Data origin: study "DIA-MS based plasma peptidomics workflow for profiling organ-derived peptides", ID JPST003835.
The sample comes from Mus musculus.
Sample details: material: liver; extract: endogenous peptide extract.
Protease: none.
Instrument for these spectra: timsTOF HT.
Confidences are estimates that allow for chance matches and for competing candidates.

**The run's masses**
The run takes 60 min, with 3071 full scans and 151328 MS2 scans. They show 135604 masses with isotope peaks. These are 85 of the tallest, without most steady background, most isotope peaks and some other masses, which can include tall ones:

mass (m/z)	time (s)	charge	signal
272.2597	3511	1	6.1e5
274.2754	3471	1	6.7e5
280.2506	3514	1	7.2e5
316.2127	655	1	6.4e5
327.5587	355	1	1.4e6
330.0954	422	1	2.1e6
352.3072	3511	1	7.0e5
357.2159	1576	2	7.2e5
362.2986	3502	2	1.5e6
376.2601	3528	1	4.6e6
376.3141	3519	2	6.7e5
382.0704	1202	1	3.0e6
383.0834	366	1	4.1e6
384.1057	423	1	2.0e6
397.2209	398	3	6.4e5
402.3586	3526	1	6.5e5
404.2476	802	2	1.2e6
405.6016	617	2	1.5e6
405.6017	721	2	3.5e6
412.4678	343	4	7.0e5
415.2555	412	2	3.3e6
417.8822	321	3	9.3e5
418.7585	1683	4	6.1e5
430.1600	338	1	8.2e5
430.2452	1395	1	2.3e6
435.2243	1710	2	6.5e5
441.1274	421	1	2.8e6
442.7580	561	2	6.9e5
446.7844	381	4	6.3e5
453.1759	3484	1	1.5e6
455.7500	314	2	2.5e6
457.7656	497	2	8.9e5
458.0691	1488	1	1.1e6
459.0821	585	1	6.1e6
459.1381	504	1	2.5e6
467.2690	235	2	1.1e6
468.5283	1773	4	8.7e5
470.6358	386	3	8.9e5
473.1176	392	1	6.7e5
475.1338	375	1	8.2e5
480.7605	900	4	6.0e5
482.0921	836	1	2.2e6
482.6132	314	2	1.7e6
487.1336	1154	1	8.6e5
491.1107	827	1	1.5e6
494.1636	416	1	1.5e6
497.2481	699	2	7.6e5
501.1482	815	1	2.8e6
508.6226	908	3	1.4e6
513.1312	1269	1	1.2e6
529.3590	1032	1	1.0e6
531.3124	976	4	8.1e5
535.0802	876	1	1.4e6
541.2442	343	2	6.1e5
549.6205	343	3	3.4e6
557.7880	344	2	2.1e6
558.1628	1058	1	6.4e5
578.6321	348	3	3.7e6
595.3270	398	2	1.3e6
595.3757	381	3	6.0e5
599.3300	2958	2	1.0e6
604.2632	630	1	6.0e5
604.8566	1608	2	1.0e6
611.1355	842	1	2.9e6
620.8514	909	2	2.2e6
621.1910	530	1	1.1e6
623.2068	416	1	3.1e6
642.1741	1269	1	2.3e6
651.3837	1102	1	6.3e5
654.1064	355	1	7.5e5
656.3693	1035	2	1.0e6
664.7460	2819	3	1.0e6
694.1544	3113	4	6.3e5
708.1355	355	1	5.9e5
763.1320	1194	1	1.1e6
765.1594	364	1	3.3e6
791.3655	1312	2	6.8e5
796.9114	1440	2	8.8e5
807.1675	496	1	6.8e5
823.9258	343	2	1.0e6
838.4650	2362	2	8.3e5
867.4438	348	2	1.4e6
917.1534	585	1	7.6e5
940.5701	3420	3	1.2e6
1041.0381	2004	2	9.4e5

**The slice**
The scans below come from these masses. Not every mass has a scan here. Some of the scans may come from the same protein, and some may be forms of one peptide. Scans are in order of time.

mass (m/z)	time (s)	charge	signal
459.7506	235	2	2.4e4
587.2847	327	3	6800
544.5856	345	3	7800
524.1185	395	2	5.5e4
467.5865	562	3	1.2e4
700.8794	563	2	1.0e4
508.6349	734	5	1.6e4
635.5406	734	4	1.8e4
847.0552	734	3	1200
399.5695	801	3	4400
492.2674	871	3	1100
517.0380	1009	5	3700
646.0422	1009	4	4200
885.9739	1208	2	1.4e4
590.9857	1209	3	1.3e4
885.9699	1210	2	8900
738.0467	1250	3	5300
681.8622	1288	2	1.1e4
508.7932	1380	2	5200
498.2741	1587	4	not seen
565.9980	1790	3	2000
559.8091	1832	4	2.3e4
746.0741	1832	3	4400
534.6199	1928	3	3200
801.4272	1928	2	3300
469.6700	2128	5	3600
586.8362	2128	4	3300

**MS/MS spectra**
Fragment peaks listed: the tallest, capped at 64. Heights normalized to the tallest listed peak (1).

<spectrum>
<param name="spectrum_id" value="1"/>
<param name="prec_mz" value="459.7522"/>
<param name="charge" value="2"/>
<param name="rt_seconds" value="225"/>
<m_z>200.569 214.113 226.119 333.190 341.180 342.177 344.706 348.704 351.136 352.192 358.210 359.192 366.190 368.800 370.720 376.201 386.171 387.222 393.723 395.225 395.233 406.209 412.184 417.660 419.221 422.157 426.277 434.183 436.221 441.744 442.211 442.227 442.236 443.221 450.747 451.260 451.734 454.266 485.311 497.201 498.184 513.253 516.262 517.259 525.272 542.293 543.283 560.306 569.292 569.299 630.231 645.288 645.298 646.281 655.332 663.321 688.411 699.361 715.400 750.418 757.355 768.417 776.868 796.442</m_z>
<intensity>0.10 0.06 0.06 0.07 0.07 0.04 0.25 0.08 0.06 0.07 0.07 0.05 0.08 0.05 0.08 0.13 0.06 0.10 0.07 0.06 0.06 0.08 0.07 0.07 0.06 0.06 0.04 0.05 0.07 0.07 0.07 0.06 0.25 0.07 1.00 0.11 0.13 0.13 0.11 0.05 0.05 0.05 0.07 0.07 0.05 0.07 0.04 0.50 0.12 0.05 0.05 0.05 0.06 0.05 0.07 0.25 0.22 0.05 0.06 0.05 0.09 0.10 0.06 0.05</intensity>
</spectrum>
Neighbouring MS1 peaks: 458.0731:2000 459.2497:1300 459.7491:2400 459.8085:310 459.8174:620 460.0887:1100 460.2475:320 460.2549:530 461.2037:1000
Ranked matches:
* ETKLDKAN - 0.98
Protein: Asialoglycoprotein receptor 1 (Asgr1, P34927)
Matched peaks:
  341.18 b3-H2O
  344.71 y6 2+
  358.21 b6 2+
  359.19 b3
  393.72 b7 2+
  395.23 y7 2+
  450.75 p-H2O 2+
  454.27 b4-H2O
  485.31 internal KLDK
  542.29 y5-H2O
  543.28 y5-NH3
  560.31 y5
  569.29 b5-H2O
  688.41 y6
  715.40 b6
  768.42 b7-H2O

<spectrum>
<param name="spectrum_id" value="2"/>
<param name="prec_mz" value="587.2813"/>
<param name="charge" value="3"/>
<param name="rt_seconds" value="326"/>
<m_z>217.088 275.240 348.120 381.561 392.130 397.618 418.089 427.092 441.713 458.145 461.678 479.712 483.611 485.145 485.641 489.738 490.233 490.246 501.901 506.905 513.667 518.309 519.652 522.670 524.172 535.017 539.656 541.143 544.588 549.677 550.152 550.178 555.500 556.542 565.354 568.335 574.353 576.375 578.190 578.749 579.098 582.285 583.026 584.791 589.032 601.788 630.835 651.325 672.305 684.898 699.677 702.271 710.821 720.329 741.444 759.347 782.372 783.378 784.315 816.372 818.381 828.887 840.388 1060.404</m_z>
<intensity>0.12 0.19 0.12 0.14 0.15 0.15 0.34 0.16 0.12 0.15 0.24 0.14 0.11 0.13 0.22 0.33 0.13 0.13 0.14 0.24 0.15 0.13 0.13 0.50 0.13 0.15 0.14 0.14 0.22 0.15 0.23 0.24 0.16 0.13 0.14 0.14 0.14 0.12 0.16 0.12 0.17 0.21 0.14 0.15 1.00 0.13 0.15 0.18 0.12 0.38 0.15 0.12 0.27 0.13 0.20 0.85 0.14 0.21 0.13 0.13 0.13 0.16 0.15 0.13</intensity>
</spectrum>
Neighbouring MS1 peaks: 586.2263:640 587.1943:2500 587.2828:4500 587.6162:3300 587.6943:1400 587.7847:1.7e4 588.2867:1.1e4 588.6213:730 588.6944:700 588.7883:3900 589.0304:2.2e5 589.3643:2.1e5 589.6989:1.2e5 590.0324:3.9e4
Ranked matches:
* KNPPETDPTEHTEHK - 0.90
Protein: Carboxylesterase 1C (Ces1c, P23953)
Matched peaks:
  489.74 y8 2+
  544.59 y14 3+
  651.33 y5
  710.82 y12 2+
  759.35 y13 2+
  782.37 b7
  816.37 y14 2+

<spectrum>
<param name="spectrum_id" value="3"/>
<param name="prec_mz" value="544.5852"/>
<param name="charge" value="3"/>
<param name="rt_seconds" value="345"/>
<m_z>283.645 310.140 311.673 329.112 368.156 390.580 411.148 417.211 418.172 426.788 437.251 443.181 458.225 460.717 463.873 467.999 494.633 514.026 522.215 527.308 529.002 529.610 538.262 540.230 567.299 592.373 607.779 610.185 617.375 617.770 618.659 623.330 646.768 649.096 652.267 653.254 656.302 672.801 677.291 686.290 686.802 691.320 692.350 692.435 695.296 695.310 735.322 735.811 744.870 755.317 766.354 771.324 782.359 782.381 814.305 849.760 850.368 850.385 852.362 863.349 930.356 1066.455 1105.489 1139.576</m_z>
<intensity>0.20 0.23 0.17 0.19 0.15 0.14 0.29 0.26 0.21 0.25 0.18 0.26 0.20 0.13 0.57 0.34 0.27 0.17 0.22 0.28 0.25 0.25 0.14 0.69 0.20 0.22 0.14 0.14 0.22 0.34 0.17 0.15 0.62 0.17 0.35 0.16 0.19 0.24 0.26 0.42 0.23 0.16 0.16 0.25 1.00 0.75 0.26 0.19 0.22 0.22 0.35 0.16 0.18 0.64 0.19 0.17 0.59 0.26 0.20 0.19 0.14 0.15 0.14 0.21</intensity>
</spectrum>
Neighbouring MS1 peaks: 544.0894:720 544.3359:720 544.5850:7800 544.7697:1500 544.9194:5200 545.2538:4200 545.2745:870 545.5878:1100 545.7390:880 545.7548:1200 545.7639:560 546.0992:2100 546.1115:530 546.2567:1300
Compared with scan 2, the neutral mass is about 128.09 Da lighter. Recurring here: scan 2's b7. Shifted by that mass, divided by the ion's charge: that scan's y12 2+ to 646.77 (y11 2+ here), y13 2+ to 695.30 (y12 2+ here).
Ranked matches:
* KNPPETDPTEHTEH - 0.90
Protein: Carboxylesterase 1C (Ces1c, P23953)
Matched peaks:
  283.65 b5 2+
  368.16 y3-H2O
  437.25 b4
  540.23 internal PPETD
  646.77 y11 2+
  652.27 y5
  686.29 y12-H2O 2+
  695.30 y12 2+
  782.36 b7
  850.37 y7
  1066.46 y9

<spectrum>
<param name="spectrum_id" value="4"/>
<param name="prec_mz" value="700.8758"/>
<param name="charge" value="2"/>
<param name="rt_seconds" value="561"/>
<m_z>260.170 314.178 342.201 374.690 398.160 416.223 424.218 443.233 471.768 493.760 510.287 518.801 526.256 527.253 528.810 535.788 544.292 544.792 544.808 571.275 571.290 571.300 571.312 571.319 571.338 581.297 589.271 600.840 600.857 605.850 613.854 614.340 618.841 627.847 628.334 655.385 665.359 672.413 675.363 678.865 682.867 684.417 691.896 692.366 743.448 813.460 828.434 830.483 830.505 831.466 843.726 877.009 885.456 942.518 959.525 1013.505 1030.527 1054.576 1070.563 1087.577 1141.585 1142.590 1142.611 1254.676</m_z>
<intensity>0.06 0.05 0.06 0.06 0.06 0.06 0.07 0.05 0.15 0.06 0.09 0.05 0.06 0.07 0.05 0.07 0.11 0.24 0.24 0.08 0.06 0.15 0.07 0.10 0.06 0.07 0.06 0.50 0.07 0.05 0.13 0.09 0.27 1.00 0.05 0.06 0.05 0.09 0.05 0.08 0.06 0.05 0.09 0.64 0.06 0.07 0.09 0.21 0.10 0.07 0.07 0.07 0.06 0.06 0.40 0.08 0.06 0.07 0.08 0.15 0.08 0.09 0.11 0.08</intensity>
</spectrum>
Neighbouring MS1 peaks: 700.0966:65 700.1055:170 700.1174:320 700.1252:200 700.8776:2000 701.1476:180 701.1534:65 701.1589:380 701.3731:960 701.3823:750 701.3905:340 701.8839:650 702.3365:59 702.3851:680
Ranked matches:
* AELQESARQKLQ - 0.99
Protein: Apolipoprotein A-I (Apoa1, Q00623)
Matched peaks:
  424.22 b4-H2O
  443.23 b8 2+
  535.79 y9-NH3 2+
  544.29 y9 2+
  571.28 b5
  571.30 b10 2+
  600.84 y10 2+
  618.84 b11-H2O 2+
  627.85 b11 2+
  655.39 y5-NH3
  665.36 y11 2+
  672.41 y5
  692.37 p-NH3 2+
  743.45 y6
  813.46 y7-NH3
  830.48 y7
  885.46 b8
  942.52 y8-NH3
  959.53 y8
  1013.51 b9
  1070.56 y9-NH3
  1087.58 y9
  1141.59 b10
  1142.59 b10 isotope
  1254.68 b11

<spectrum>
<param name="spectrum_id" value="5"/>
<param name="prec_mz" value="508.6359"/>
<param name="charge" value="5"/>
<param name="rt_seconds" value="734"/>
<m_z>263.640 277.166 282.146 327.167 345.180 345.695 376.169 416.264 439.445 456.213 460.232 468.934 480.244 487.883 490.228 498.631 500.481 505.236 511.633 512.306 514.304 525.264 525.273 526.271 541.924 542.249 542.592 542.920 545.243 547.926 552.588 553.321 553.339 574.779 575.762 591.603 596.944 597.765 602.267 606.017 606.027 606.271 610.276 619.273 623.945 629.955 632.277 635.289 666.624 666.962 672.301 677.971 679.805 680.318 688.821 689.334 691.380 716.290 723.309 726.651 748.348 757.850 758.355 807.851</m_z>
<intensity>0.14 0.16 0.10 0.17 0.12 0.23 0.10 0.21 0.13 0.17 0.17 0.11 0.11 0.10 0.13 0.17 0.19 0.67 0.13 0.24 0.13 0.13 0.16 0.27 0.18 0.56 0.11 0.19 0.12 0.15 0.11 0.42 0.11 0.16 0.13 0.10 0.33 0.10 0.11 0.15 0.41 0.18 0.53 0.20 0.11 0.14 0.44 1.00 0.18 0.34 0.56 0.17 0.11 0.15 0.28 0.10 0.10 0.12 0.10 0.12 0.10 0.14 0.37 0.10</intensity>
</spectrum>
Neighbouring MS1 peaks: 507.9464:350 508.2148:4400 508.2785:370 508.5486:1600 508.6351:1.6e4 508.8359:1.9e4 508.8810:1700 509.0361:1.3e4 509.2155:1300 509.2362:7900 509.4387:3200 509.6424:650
Ranked matches:
* TKDYQDFQHLDNDNDHHQLR - 0.99
Protein: Asialoglycoprotein receptor 1 (Asgr1, P34927)
Matched peaks:
  277.17 y4 2+
  327.17 b3-H2O
  345.18 b3
  345.70 y5 2+
  376.17 b6 2+
  416.26 y3
  460.23 y7 2+
  490.23 b4-H2O
  505.24 y12 3+
  547.93 y13 3+
  553.32 y4
  596.94 y14 3+
  619.27 b5-NH3
  632.28 y10 2+
  635.29 y15 3+
  677.97 y16 3+
  680.32 y11-NH3 2+
  688.82 y11 2+
  748.35 y12-H2O 2+

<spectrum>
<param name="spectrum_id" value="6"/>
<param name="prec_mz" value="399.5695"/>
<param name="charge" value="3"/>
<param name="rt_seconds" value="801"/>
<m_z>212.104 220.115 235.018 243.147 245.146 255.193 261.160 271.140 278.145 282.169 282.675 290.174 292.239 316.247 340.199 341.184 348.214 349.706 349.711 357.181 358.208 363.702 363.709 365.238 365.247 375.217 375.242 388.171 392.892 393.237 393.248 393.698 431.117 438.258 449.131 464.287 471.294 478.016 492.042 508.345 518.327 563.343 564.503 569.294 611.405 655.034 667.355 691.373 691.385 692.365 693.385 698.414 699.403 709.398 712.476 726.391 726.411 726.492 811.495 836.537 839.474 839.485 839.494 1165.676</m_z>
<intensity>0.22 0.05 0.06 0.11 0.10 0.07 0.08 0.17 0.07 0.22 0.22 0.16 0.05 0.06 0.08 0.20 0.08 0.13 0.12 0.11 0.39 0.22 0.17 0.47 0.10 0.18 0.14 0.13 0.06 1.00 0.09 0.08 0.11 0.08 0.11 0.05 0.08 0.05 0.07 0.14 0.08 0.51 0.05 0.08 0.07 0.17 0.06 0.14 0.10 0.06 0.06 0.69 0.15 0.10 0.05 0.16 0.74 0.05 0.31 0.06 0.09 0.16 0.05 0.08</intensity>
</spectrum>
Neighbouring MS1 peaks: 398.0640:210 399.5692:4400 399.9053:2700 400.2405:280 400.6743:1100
Ranked matches:
* RVHIGYLPNK - 0.99
Protein: GTP cyclohydrolase 1 (Gch1, Q05915)
Matched peaks:
  212.10 internal PN
  243.15 y2-H2O
  245.15 b4-NH3 2+
  261.16 y2
  282.17 b5 2+
  340.20 y3-H2O
  341.18 y3-NH3
  358.21 y3
  363.71 b6 2+
  365.24 a3
  393.24 b3
  471.29 y4
  563.34 b5
  691.37 y6
  698.41 a6
  726.41 b6
  811.50 a7
  839.49 b7

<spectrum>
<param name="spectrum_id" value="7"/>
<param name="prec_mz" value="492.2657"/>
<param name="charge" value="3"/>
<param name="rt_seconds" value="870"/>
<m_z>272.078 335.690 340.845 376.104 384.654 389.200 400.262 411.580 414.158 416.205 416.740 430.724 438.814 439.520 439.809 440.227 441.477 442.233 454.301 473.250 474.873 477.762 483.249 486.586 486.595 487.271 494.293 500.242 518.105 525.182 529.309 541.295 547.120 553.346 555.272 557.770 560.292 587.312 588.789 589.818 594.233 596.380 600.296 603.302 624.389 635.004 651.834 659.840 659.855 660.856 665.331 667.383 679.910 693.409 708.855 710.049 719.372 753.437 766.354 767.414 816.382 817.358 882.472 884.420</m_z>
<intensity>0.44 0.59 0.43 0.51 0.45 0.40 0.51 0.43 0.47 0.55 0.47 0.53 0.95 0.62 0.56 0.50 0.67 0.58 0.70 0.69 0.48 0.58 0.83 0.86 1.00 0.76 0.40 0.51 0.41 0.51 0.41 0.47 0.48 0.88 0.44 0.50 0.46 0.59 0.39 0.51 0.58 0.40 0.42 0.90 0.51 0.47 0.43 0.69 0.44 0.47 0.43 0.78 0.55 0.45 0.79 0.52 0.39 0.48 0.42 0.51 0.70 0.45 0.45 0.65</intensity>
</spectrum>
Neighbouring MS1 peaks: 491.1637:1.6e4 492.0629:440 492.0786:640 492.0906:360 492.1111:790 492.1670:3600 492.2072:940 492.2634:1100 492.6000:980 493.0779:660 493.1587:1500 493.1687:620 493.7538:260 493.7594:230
Ranked matches:
* RLSPVAEEFRDR - 0.90
Protein: Apolipoprotein A-I (Apoa1, Q00623)
Matched peaks:
  486.59 p-NH3 3+
  553.35 b5
  603.30 y10 2+
  624.39 b6
  659.84 y11 2+
  753.44 b7
  882.47 b8

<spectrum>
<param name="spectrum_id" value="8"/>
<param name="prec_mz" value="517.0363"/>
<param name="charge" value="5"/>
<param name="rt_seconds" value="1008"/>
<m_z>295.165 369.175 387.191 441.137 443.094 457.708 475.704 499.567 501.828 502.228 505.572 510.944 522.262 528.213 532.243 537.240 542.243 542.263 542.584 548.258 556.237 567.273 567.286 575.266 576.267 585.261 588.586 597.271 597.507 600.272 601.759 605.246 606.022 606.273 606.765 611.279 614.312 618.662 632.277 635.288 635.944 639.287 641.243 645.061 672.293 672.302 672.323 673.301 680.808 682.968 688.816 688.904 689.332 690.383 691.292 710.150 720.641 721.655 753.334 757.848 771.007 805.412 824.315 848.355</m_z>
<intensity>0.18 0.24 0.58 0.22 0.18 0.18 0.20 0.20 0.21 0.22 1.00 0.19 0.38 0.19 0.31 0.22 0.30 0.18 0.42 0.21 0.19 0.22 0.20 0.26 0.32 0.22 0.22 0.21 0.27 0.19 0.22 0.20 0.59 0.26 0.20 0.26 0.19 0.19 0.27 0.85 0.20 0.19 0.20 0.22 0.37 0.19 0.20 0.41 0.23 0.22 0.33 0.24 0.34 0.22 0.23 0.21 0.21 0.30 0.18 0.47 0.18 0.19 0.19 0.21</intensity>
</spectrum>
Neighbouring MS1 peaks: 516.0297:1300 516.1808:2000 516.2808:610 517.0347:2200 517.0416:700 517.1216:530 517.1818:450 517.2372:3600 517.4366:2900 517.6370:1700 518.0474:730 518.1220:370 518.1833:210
Compared with scan 5, the neutral mass is about 42.00 Da heavier. Recurring here: scan 5's y10 2+, y11 2+ and y15 3+. Moved by the same mass: that scan's b3 to 387.19.
Ranked matches:
* [Acetyl]-TKDYQDFQHLDNDNDHHQLR - 0.90
Protein: Asialoglycoprotein receptor 1 (Asgr1, P34927)
Matched peaks:
  369.18 b3-H2O
  387.19 b3
  532.24 b4-H2O
  632.28 y10 2+
  635.29 y15 3+
  688.82 y11 2+
  690.38 y5
  805.41 y6

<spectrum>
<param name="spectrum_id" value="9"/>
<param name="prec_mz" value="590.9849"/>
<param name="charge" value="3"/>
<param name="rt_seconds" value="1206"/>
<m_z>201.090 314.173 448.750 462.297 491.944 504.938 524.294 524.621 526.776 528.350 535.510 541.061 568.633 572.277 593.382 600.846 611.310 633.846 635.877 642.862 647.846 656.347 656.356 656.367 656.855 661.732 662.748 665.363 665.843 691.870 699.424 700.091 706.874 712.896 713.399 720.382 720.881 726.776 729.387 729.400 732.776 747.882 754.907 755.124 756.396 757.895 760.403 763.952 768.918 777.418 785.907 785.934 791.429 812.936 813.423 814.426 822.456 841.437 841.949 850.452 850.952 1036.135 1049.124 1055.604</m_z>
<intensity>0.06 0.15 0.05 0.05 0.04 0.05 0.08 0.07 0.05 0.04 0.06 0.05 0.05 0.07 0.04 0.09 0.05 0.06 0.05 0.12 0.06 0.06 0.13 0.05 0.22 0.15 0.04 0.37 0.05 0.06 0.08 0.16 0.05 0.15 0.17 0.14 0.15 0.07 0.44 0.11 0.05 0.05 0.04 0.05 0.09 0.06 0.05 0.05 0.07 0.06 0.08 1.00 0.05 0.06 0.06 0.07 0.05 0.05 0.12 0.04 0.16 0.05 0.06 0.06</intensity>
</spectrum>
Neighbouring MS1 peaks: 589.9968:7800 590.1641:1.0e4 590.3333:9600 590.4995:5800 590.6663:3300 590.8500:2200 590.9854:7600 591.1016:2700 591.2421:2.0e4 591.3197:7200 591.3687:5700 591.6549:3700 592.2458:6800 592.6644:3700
Against scan 4, this peptide measures about 370.20 Da heavier. Shifted by that mass, divided by the ion's charge: that scan's b10 2+ to 756.40 (b13 2+ here), b11 2+ to 812.94 (b14 2+ here), y9 2+ to 729.39 (y12 2+ here), y10 2+ to 785.93 (y13 2+ here), y11 2+ to 850.45 (y14 2+ here).
Ranked matches:
* AELQESARQKLQELQ - 0.99
Protein: Apolipoprotein A-I (Apoa1, Q00623)
Matched peaks:
  201.09 b2
  314.17 b3
  524.29 y13 3+
  600.85 y10 2+
  656.36 y11-H2O 2+
  656.86 y11-NH3 2+
  665.36 y11 2+
  691.87 b12 2+
  720.38 y12-H2O 2+
  720.88 y12-NH3 2+
  729.39 y12 2+
  747.88 b13-NH3 2+
  756.40 b13 2+
  777.42 y13-NH3 2+
  785.93 y13 2+
  812.94 b14 2+
  841.44 y14-H2O 2+
  841.95 y14-NH3 2+
  850.45 y14 2+

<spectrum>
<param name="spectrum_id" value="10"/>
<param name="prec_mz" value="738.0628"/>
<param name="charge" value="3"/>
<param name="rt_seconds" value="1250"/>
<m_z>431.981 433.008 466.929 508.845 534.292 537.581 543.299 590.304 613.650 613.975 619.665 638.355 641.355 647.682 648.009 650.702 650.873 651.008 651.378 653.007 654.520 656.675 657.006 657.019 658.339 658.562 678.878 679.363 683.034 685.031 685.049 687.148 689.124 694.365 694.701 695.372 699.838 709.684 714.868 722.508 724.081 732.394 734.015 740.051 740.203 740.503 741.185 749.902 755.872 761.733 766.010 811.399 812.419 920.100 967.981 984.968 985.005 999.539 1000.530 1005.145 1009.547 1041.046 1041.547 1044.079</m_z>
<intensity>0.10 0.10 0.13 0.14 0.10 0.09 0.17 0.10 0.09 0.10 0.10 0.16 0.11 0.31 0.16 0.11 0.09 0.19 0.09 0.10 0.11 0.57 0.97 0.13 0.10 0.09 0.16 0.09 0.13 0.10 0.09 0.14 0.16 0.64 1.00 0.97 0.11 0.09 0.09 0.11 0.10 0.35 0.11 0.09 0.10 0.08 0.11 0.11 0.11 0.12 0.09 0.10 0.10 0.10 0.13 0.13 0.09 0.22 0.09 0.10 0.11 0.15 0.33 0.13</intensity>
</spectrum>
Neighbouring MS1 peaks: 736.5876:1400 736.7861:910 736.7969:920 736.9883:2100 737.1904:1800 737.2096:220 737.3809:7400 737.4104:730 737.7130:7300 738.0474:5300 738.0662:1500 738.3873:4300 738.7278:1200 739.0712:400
Ranked matches:
* SKLEKQQKDLTEDHSSLLL - 0.60
* something else - 0.40
Protein: Asialoglycoprotein receptor 1 (Asgr1, P34927), if the peptide is right
Matched peaks:
  534.29 b9-H2O 2+
  543.30 b9 2+
  641.36 b11-H2O 2+
  651.38 y6-H2O
  732.39 p-NH3 3+
  749.90 y13 2+
  1041.05 b18 2+
  1041.55 b18 2+ isotope

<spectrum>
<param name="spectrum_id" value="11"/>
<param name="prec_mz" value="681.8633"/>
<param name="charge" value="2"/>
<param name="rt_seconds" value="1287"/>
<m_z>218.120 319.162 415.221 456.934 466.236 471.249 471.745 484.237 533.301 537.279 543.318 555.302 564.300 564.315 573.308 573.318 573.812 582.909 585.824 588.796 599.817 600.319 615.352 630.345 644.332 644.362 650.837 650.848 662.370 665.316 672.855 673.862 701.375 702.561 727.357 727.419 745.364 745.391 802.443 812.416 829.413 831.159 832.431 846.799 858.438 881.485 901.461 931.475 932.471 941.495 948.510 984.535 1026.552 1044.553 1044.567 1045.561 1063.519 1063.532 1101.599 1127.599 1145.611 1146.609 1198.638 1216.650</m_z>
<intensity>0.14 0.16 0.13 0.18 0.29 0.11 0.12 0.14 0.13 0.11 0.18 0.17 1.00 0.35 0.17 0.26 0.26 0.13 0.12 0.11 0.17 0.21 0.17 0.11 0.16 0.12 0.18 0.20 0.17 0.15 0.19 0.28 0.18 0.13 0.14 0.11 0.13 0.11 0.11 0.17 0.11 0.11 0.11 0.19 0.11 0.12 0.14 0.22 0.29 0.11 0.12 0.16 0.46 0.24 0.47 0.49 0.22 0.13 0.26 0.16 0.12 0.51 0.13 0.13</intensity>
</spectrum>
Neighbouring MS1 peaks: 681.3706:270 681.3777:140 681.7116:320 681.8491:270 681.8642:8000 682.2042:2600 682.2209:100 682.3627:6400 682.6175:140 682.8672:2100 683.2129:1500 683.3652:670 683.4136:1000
Ranked matches:
* SVIDKASETLTAQ - 0.99
Protein: Apolipoprotein A-I (Apoa1, Q00623)
Matched peaks:
  319.16 y3
  415.22 b4
  466.24 b9 2+
  533.30 y5
  543.32 b5
  564.30 b11-H2O 2+
  573.31 b11 2+
  599.82 b12-H2O 2+
  600.32 b12-NH3 2+
  644.33 y6-H2O
  672.86 p-H2O 2+
  812.42 b8-H2O
  931.48 b9
  948.51 y9
  1026.55 b10-H2O
  1044.55 b10
  1063.53 y10
  1127.60 b11-H2O
  1145.61 b11
  1198.64 b12-H2O
  1216.65 b12

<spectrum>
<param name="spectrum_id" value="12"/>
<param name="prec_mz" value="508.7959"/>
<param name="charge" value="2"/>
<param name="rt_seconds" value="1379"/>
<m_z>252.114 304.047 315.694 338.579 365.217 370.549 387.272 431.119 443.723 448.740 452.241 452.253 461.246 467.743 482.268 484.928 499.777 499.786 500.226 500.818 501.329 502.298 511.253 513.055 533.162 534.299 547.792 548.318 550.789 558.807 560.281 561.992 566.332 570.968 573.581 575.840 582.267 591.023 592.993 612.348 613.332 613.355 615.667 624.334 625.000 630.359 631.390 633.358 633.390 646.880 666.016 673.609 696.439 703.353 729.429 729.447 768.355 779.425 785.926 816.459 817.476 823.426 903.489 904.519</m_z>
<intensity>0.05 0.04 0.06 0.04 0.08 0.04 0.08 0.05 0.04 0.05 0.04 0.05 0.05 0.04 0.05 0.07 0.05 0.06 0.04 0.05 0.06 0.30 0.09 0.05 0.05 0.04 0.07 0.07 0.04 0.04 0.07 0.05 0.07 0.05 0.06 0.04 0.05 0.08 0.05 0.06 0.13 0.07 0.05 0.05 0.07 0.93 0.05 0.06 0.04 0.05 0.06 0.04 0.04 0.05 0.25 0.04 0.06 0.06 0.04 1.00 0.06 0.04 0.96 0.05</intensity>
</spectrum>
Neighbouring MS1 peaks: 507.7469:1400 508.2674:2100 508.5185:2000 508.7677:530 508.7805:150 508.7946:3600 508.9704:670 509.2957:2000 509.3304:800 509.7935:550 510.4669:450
Ranked matches:
* LSSVQDVLR - 0.98
Protein: Aminomethyltransferase, mitochondrial (Amt, Q8CFA2)
Matched peaks:
  365.22 y6 2+
  387.27 y3
  452.25 y8 2+
  499.79 p-H2O 2+
  502.30 y4
  612.35 y5-H2O
  613.33 y5-NH3
  630.36 y5
  729.43 y6
  816.46 y7
  903.49 y8

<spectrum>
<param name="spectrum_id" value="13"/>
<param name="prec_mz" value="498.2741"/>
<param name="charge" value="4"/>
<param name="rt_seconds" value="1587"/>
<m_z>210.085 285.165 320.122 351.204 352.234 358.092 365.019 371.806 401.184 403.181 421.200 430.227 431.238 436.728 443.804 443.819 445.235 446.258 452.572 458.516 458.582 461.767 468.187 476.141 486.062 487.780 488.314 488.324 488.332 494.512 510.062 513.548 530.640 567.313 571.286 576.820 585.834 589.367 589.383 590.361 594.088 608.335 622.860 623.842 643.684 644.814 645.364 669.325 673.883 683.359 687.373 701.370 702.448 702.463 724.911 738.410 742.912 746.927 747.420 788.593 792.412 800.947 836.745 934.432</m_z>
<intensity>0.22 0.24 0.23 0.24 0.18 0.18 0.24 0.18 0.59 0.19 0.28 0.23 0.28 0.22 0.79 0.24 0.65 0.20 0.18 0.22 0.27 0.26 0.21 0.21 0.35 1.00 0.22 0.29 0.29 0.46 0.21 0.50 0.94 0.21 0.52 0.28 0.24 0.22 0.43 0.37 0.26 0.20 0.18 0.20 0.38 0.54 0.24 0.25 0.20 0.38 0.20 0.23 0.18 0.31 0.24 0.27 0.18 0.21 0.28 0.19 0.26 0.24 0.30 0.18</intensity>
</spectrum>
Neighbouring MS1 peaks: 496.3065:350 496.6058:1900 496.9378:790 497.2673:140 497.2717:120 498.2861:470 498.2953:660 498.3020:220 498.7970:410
Ranked matches:
* REDPKTREEFLTLIRS - 0.90
Protein: GTP cyclohydrolase 1 (Gch1, Q05915)
Matched peaks:
  401.18 b3
  488.32 y4
  530.64 y13 3+
  571.29 b9 2+
  589.37 y5
  623.84 y10-NH3 2+
  644.81 b10 2+
  673.88 y11-H2O 2+
  701.37 b11 2+
  702.45 y6
  738.41 y12-NH3 2+
  746.93 y12 2+

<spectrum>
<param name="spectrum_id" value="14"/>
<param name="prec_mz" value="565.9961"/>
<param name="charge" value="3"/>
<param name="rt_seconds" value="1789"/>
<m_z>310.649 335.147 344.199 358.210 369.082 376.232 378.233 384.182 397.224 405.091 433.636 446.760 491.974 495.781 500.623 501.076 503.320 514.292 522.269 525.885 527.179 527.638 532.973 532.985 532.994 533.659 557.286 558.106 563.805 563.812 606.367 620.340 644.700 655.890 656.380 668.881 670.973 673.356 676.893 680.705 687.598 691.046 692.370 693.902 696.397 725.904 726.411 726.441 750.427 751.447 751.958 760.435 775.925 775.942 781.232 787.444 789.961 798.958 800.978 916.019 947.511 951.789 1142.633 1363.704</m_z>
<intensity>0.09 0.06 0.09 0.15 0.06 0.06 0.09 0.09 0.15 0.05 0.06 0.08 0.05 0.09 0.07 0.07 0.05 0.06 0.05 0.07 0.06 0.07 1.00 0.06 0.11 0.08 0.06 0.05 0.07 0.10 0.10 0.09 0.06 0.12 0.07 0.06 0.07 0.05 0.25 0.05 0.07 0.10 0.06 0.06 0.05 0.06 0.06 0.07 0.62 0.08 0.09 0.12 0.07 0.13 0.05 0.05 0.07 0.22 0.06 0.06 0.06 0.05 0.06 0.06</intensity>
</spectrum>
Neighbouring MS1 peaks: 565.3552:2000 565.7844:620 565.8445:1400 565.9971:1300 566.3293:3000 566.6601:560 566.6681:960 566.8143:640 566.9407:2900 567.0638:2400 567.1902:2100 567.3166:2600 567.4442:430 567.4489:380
Ranked matches:
* VPFVGRVHIGYLPNK - 0.99
Protein: GTP cyclohydrolase 1 (Gch1, Q05915)
Matched peaks:
  344.20 b3
  358.21 y3
  378.23 b7 2+
  446.76 b8 2+
  500.62 y13 3+
  532.97 y14 3+
  656.38 b6
  676.89 y12 2+
  750.43 y13 2+
  787.44 y7-NH3
  798.96 y14 2+

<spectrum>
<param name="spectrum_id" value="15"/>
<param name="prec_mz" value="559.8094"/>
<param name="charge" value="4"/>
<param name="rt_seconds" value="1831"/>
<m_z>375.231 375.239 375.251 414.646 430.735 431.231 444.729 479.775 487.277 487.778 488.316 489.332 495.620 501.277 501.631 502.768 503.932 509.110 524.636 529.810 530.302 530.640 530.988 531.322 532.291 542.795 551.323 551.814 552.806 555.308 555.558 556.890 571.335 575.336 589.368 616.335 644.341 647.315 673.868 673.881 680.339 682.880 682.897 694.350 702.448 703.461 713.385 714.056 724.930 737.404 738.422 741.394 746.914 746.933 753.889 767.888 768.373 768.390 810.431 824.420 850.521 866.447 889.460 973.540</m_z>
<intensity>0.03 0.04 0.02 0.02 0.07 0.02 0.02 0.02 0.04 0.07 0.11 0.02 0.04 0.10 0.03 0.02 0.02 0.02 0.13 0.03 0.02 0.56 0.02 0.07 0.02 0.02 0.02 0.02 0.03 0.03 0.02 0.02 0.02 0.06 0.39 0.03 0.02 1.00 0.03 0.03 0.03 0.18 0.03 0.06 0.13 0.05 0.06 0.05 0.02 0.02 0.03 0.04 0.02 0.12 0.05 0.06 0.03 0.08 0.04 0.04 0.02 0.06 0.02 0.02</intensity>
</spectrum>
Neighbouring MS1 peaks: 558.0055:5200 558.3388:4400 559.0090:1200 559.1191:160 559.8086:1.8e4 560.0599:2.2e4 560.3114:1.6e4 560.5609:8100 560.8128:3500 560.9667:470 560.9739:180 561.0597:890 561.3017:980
Against scan 13, the neutral mass is about 246.14 Da heavier. The peaks in common include scan 13's y4, y5, y6, y12 2+ and y13 3+. Shifted by that mass, divided by the ion's charge: scan 13's b3 to 647.32 (b5 here), b9 2+ to 694.35 (b11 2+ here), b10 2+ to 767.89 (b12 2+ here).
Ranked matches:
* VFREDPKTREEFLTLIRS - 0.99
Protein: GTP cyclohydrolase 1 (Gch1, Q05915)
Matched peaks:
  375.24 y3
  375.25 a3
  488.32 y4
  530.64 y13 3+
  532.29 b4
  555.31 p-H2O 4+
  555.56 p-NH3 4+
  589.37 y5
  647.32 b5
  673.88 y11-H2O 2+
  682.88 y11 2+
  694.35 b11 2+
  702.45 y6
  738.42 y12-NH3 2+
  741.39 internal PKTREE
  746.93 y12 2+
  767.89 b12 2+
  768.39 b12 2+ isotope
  824.42 b13 2+
  866.45 b14-NH3 2+

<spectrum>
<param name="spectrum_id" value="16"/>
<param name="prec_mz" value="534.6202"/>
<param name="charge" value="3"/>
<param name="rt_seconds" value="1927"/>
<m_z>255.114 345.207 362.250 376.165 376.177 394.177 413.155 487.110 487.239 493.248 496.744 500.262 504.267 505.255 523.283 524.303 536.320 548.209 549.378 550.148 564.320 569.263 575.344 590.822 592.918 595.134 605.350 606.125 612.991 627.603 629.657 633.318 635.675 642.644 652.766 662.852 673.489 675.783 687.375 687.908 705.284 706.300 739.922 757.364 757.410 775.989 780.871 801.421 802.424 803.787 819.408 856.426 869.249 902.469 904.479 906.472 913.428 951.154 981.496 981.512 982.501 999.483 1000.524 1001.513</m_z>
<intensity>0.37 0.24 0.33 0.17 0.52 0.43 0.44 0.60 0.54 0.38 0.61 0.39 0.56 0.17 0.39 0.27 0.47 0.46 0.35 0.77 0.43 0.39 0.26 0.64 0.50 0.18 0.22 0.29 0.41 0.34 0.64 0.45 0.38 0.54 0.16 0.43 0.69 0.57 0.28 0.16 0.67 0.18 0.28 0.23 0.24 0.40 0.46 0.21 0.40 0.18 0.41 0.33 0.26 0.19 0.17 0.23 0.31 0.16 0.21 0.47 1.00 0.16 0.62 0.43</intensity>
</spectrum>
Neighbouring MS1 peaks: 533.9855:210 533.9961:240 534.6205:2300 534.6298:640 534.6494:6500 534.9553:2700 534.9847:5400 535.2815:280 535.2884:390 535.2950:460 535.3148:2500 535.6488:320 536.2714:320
Ranked matches:
* KMPFVPTNYYTLK - 0.99
Protein: Aminomethyltransferase, mitochondrial (Amt, Q8CFA2)
Matched peaks:
  487.24 b4-NH3
  500.26 y8 2+
  504.27 b4
  524.30 y4
  662.85 y11-H2O 2+
  687.38 y5
  801.42 b7
  902.47 y7
  981.51 y8-H2O
  982.50 y8-NH3

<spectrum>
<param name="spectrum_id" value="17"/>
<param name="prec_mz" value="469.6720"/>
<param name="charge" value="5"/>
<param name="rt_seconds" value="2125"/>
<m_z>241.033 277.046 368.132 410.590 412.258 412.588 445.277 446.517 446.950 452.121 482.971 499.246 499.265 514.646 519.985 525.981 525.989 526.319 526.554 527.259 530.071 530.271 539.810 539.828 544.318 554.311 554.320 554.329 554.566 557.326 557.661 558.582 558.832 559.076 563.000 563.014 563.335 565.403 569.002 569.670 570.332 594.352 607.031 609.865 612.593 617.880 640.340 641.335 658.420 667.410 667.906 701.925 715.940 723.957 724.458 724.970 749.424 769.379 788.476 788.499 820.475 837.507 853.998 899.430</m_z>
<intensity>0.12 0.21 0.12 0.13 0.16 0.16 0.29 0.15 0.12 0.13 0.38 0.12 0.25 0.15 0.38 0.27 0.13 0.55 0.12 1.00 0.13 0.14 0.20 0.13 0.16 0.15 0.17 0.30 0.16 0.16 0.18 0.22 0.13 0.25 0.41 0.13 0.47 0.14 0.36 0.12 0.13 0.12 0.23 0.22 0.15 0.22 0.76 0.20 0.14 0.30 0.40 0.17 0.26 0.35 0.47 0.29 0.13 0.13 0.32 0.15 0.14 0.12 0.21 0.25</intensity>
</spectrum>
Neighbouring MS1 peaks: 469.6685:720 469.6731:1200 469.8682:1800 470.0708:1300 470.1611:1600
Ranked matches:
* [Acetyl]-ADRAALEELVRLQGAHVRGLK - 0.90
Protein: Histidine--tRNA ligase, cytoplasmic (Hars1, Q61035)
Matched peaks:
  412.26 y11 3+
  412.59 y11 3+ isotope
  445.28 y12 3+
  482.97 y13 3+
  499.27 a5
  525.99 y14 3+
  527.26 b5
  539.83 y10 2+
  569.00 y15 3+
  617.88 y11 2+
  640.34 b6
  667.41 y12 2+
  667.91 y12 2+ isotope
  723.96 y13 2+
  724.46 y13 2+ isotope
  769.38 b7
  788.48 y14 2+
  820.48 y8-NH3
  837.51 y8

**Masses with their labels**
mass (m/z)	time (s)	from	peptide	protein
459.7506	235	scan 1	ETKLDKAN	Asgr1
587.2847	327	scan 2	KNPPETDPTEHTEHK	Ces1c
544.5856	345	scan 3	KNPPETDPTEHTEH	Ces1c
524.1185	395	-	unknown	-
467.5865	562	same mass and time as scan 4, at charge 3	AELQESARQKLQ	Apoa1
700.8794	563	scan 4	AELQESARQKLQ	Apoa1
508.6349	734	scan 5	TKDYQDFQHLDNDNDHHQLR	Asgr1
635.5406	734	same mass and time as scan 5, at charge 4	TKDYQDFQHLDNDNDHHQLR	Asgr1
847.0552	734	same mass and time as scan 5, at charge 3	TKDYQDFQHLDNDNDHHQLR	Asgr1
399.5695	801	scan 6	RVHIGYLPNK	Gch1
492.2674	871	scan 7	RLSPVAEEFRDR	Apoa1
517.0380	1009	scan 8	[Acetyl]-TKDYQDFQHLDNDNDHHQLR	Asgr1
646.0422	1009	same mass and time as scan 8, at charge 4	[Acetyl]-TKDYQDFQHLDNDNDHHQLR	Asgr1
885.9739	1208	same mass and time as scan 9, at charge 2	AELQESARQKLQELQ	Apoa1
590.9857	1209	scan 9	AELQESARQKLQELQ	Apoa1
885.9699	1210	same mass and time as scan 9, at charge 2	AELQESARQKLQELQ	Apoa1
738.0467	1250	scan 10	SKLEKQQKDLTEDHSSLLL (uncertain)	Asgr1, if the peptide is right
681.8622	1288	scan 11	SVIDKASETLTAQ	Apoa1
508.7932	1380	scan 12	LSSVQDVLR	Amt
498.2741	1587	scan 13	REDPKTREEFLTLIRS	Gch1
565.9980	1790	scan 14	VPFVGRVHIGYLPNK	Gch1
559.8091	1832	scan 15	VFREDPKTREEFLTLIRS	Gch1
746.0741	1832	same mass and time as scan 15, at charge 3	VFREDPKTREEFLTLIRS	Gch1
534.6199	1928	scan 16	KMPFVPTNYYTLK	Amt
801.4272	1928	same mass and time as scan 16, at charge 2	KMPFVPTNYYTLK	Amt
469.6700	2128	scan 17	[Acetyl]-ADRAALEELVRLQGAHVRGLK	Hars1
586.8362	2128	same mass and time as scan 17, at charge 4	[Acetyl]-ADRAALEELVRLQGAHVRGLK	Hars1

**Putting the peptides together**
- Scans 1, 5 and 8: 2 peptides of Asialoglycoprotein receptor 1 (Asgr1, P34927). These scans cover residues 2-21 and 277-284 of its 284 residues. Scan 10 may belong here too.
- Scans 2 and 3: 2 peptides of Carboxylesterase 1C (Ces1c, P23953). These scans cover residues 540-554 of its 554 residues.
- Scans 4, 7, 9 and 11: 4 peptides of Apolipoprotein A-I (Apoa1, Q00623). These scans cover residues 147-161, 163-174 and 252-264 of its 264 residues.
- Scans 6, 13, 14 and 15: 4 peptides of GTP cyclohydrolase 1 (Gch1, Q05915). These scans cover residues 137-151 and 224-241 of its 241 residues.
- Scans 12 and 16: 2 peptides of Aminomethyltransferase, mitochondrial (Amt, Q8CFA2). These scans cover residues 26-34 and 391-403 of its 403 residues.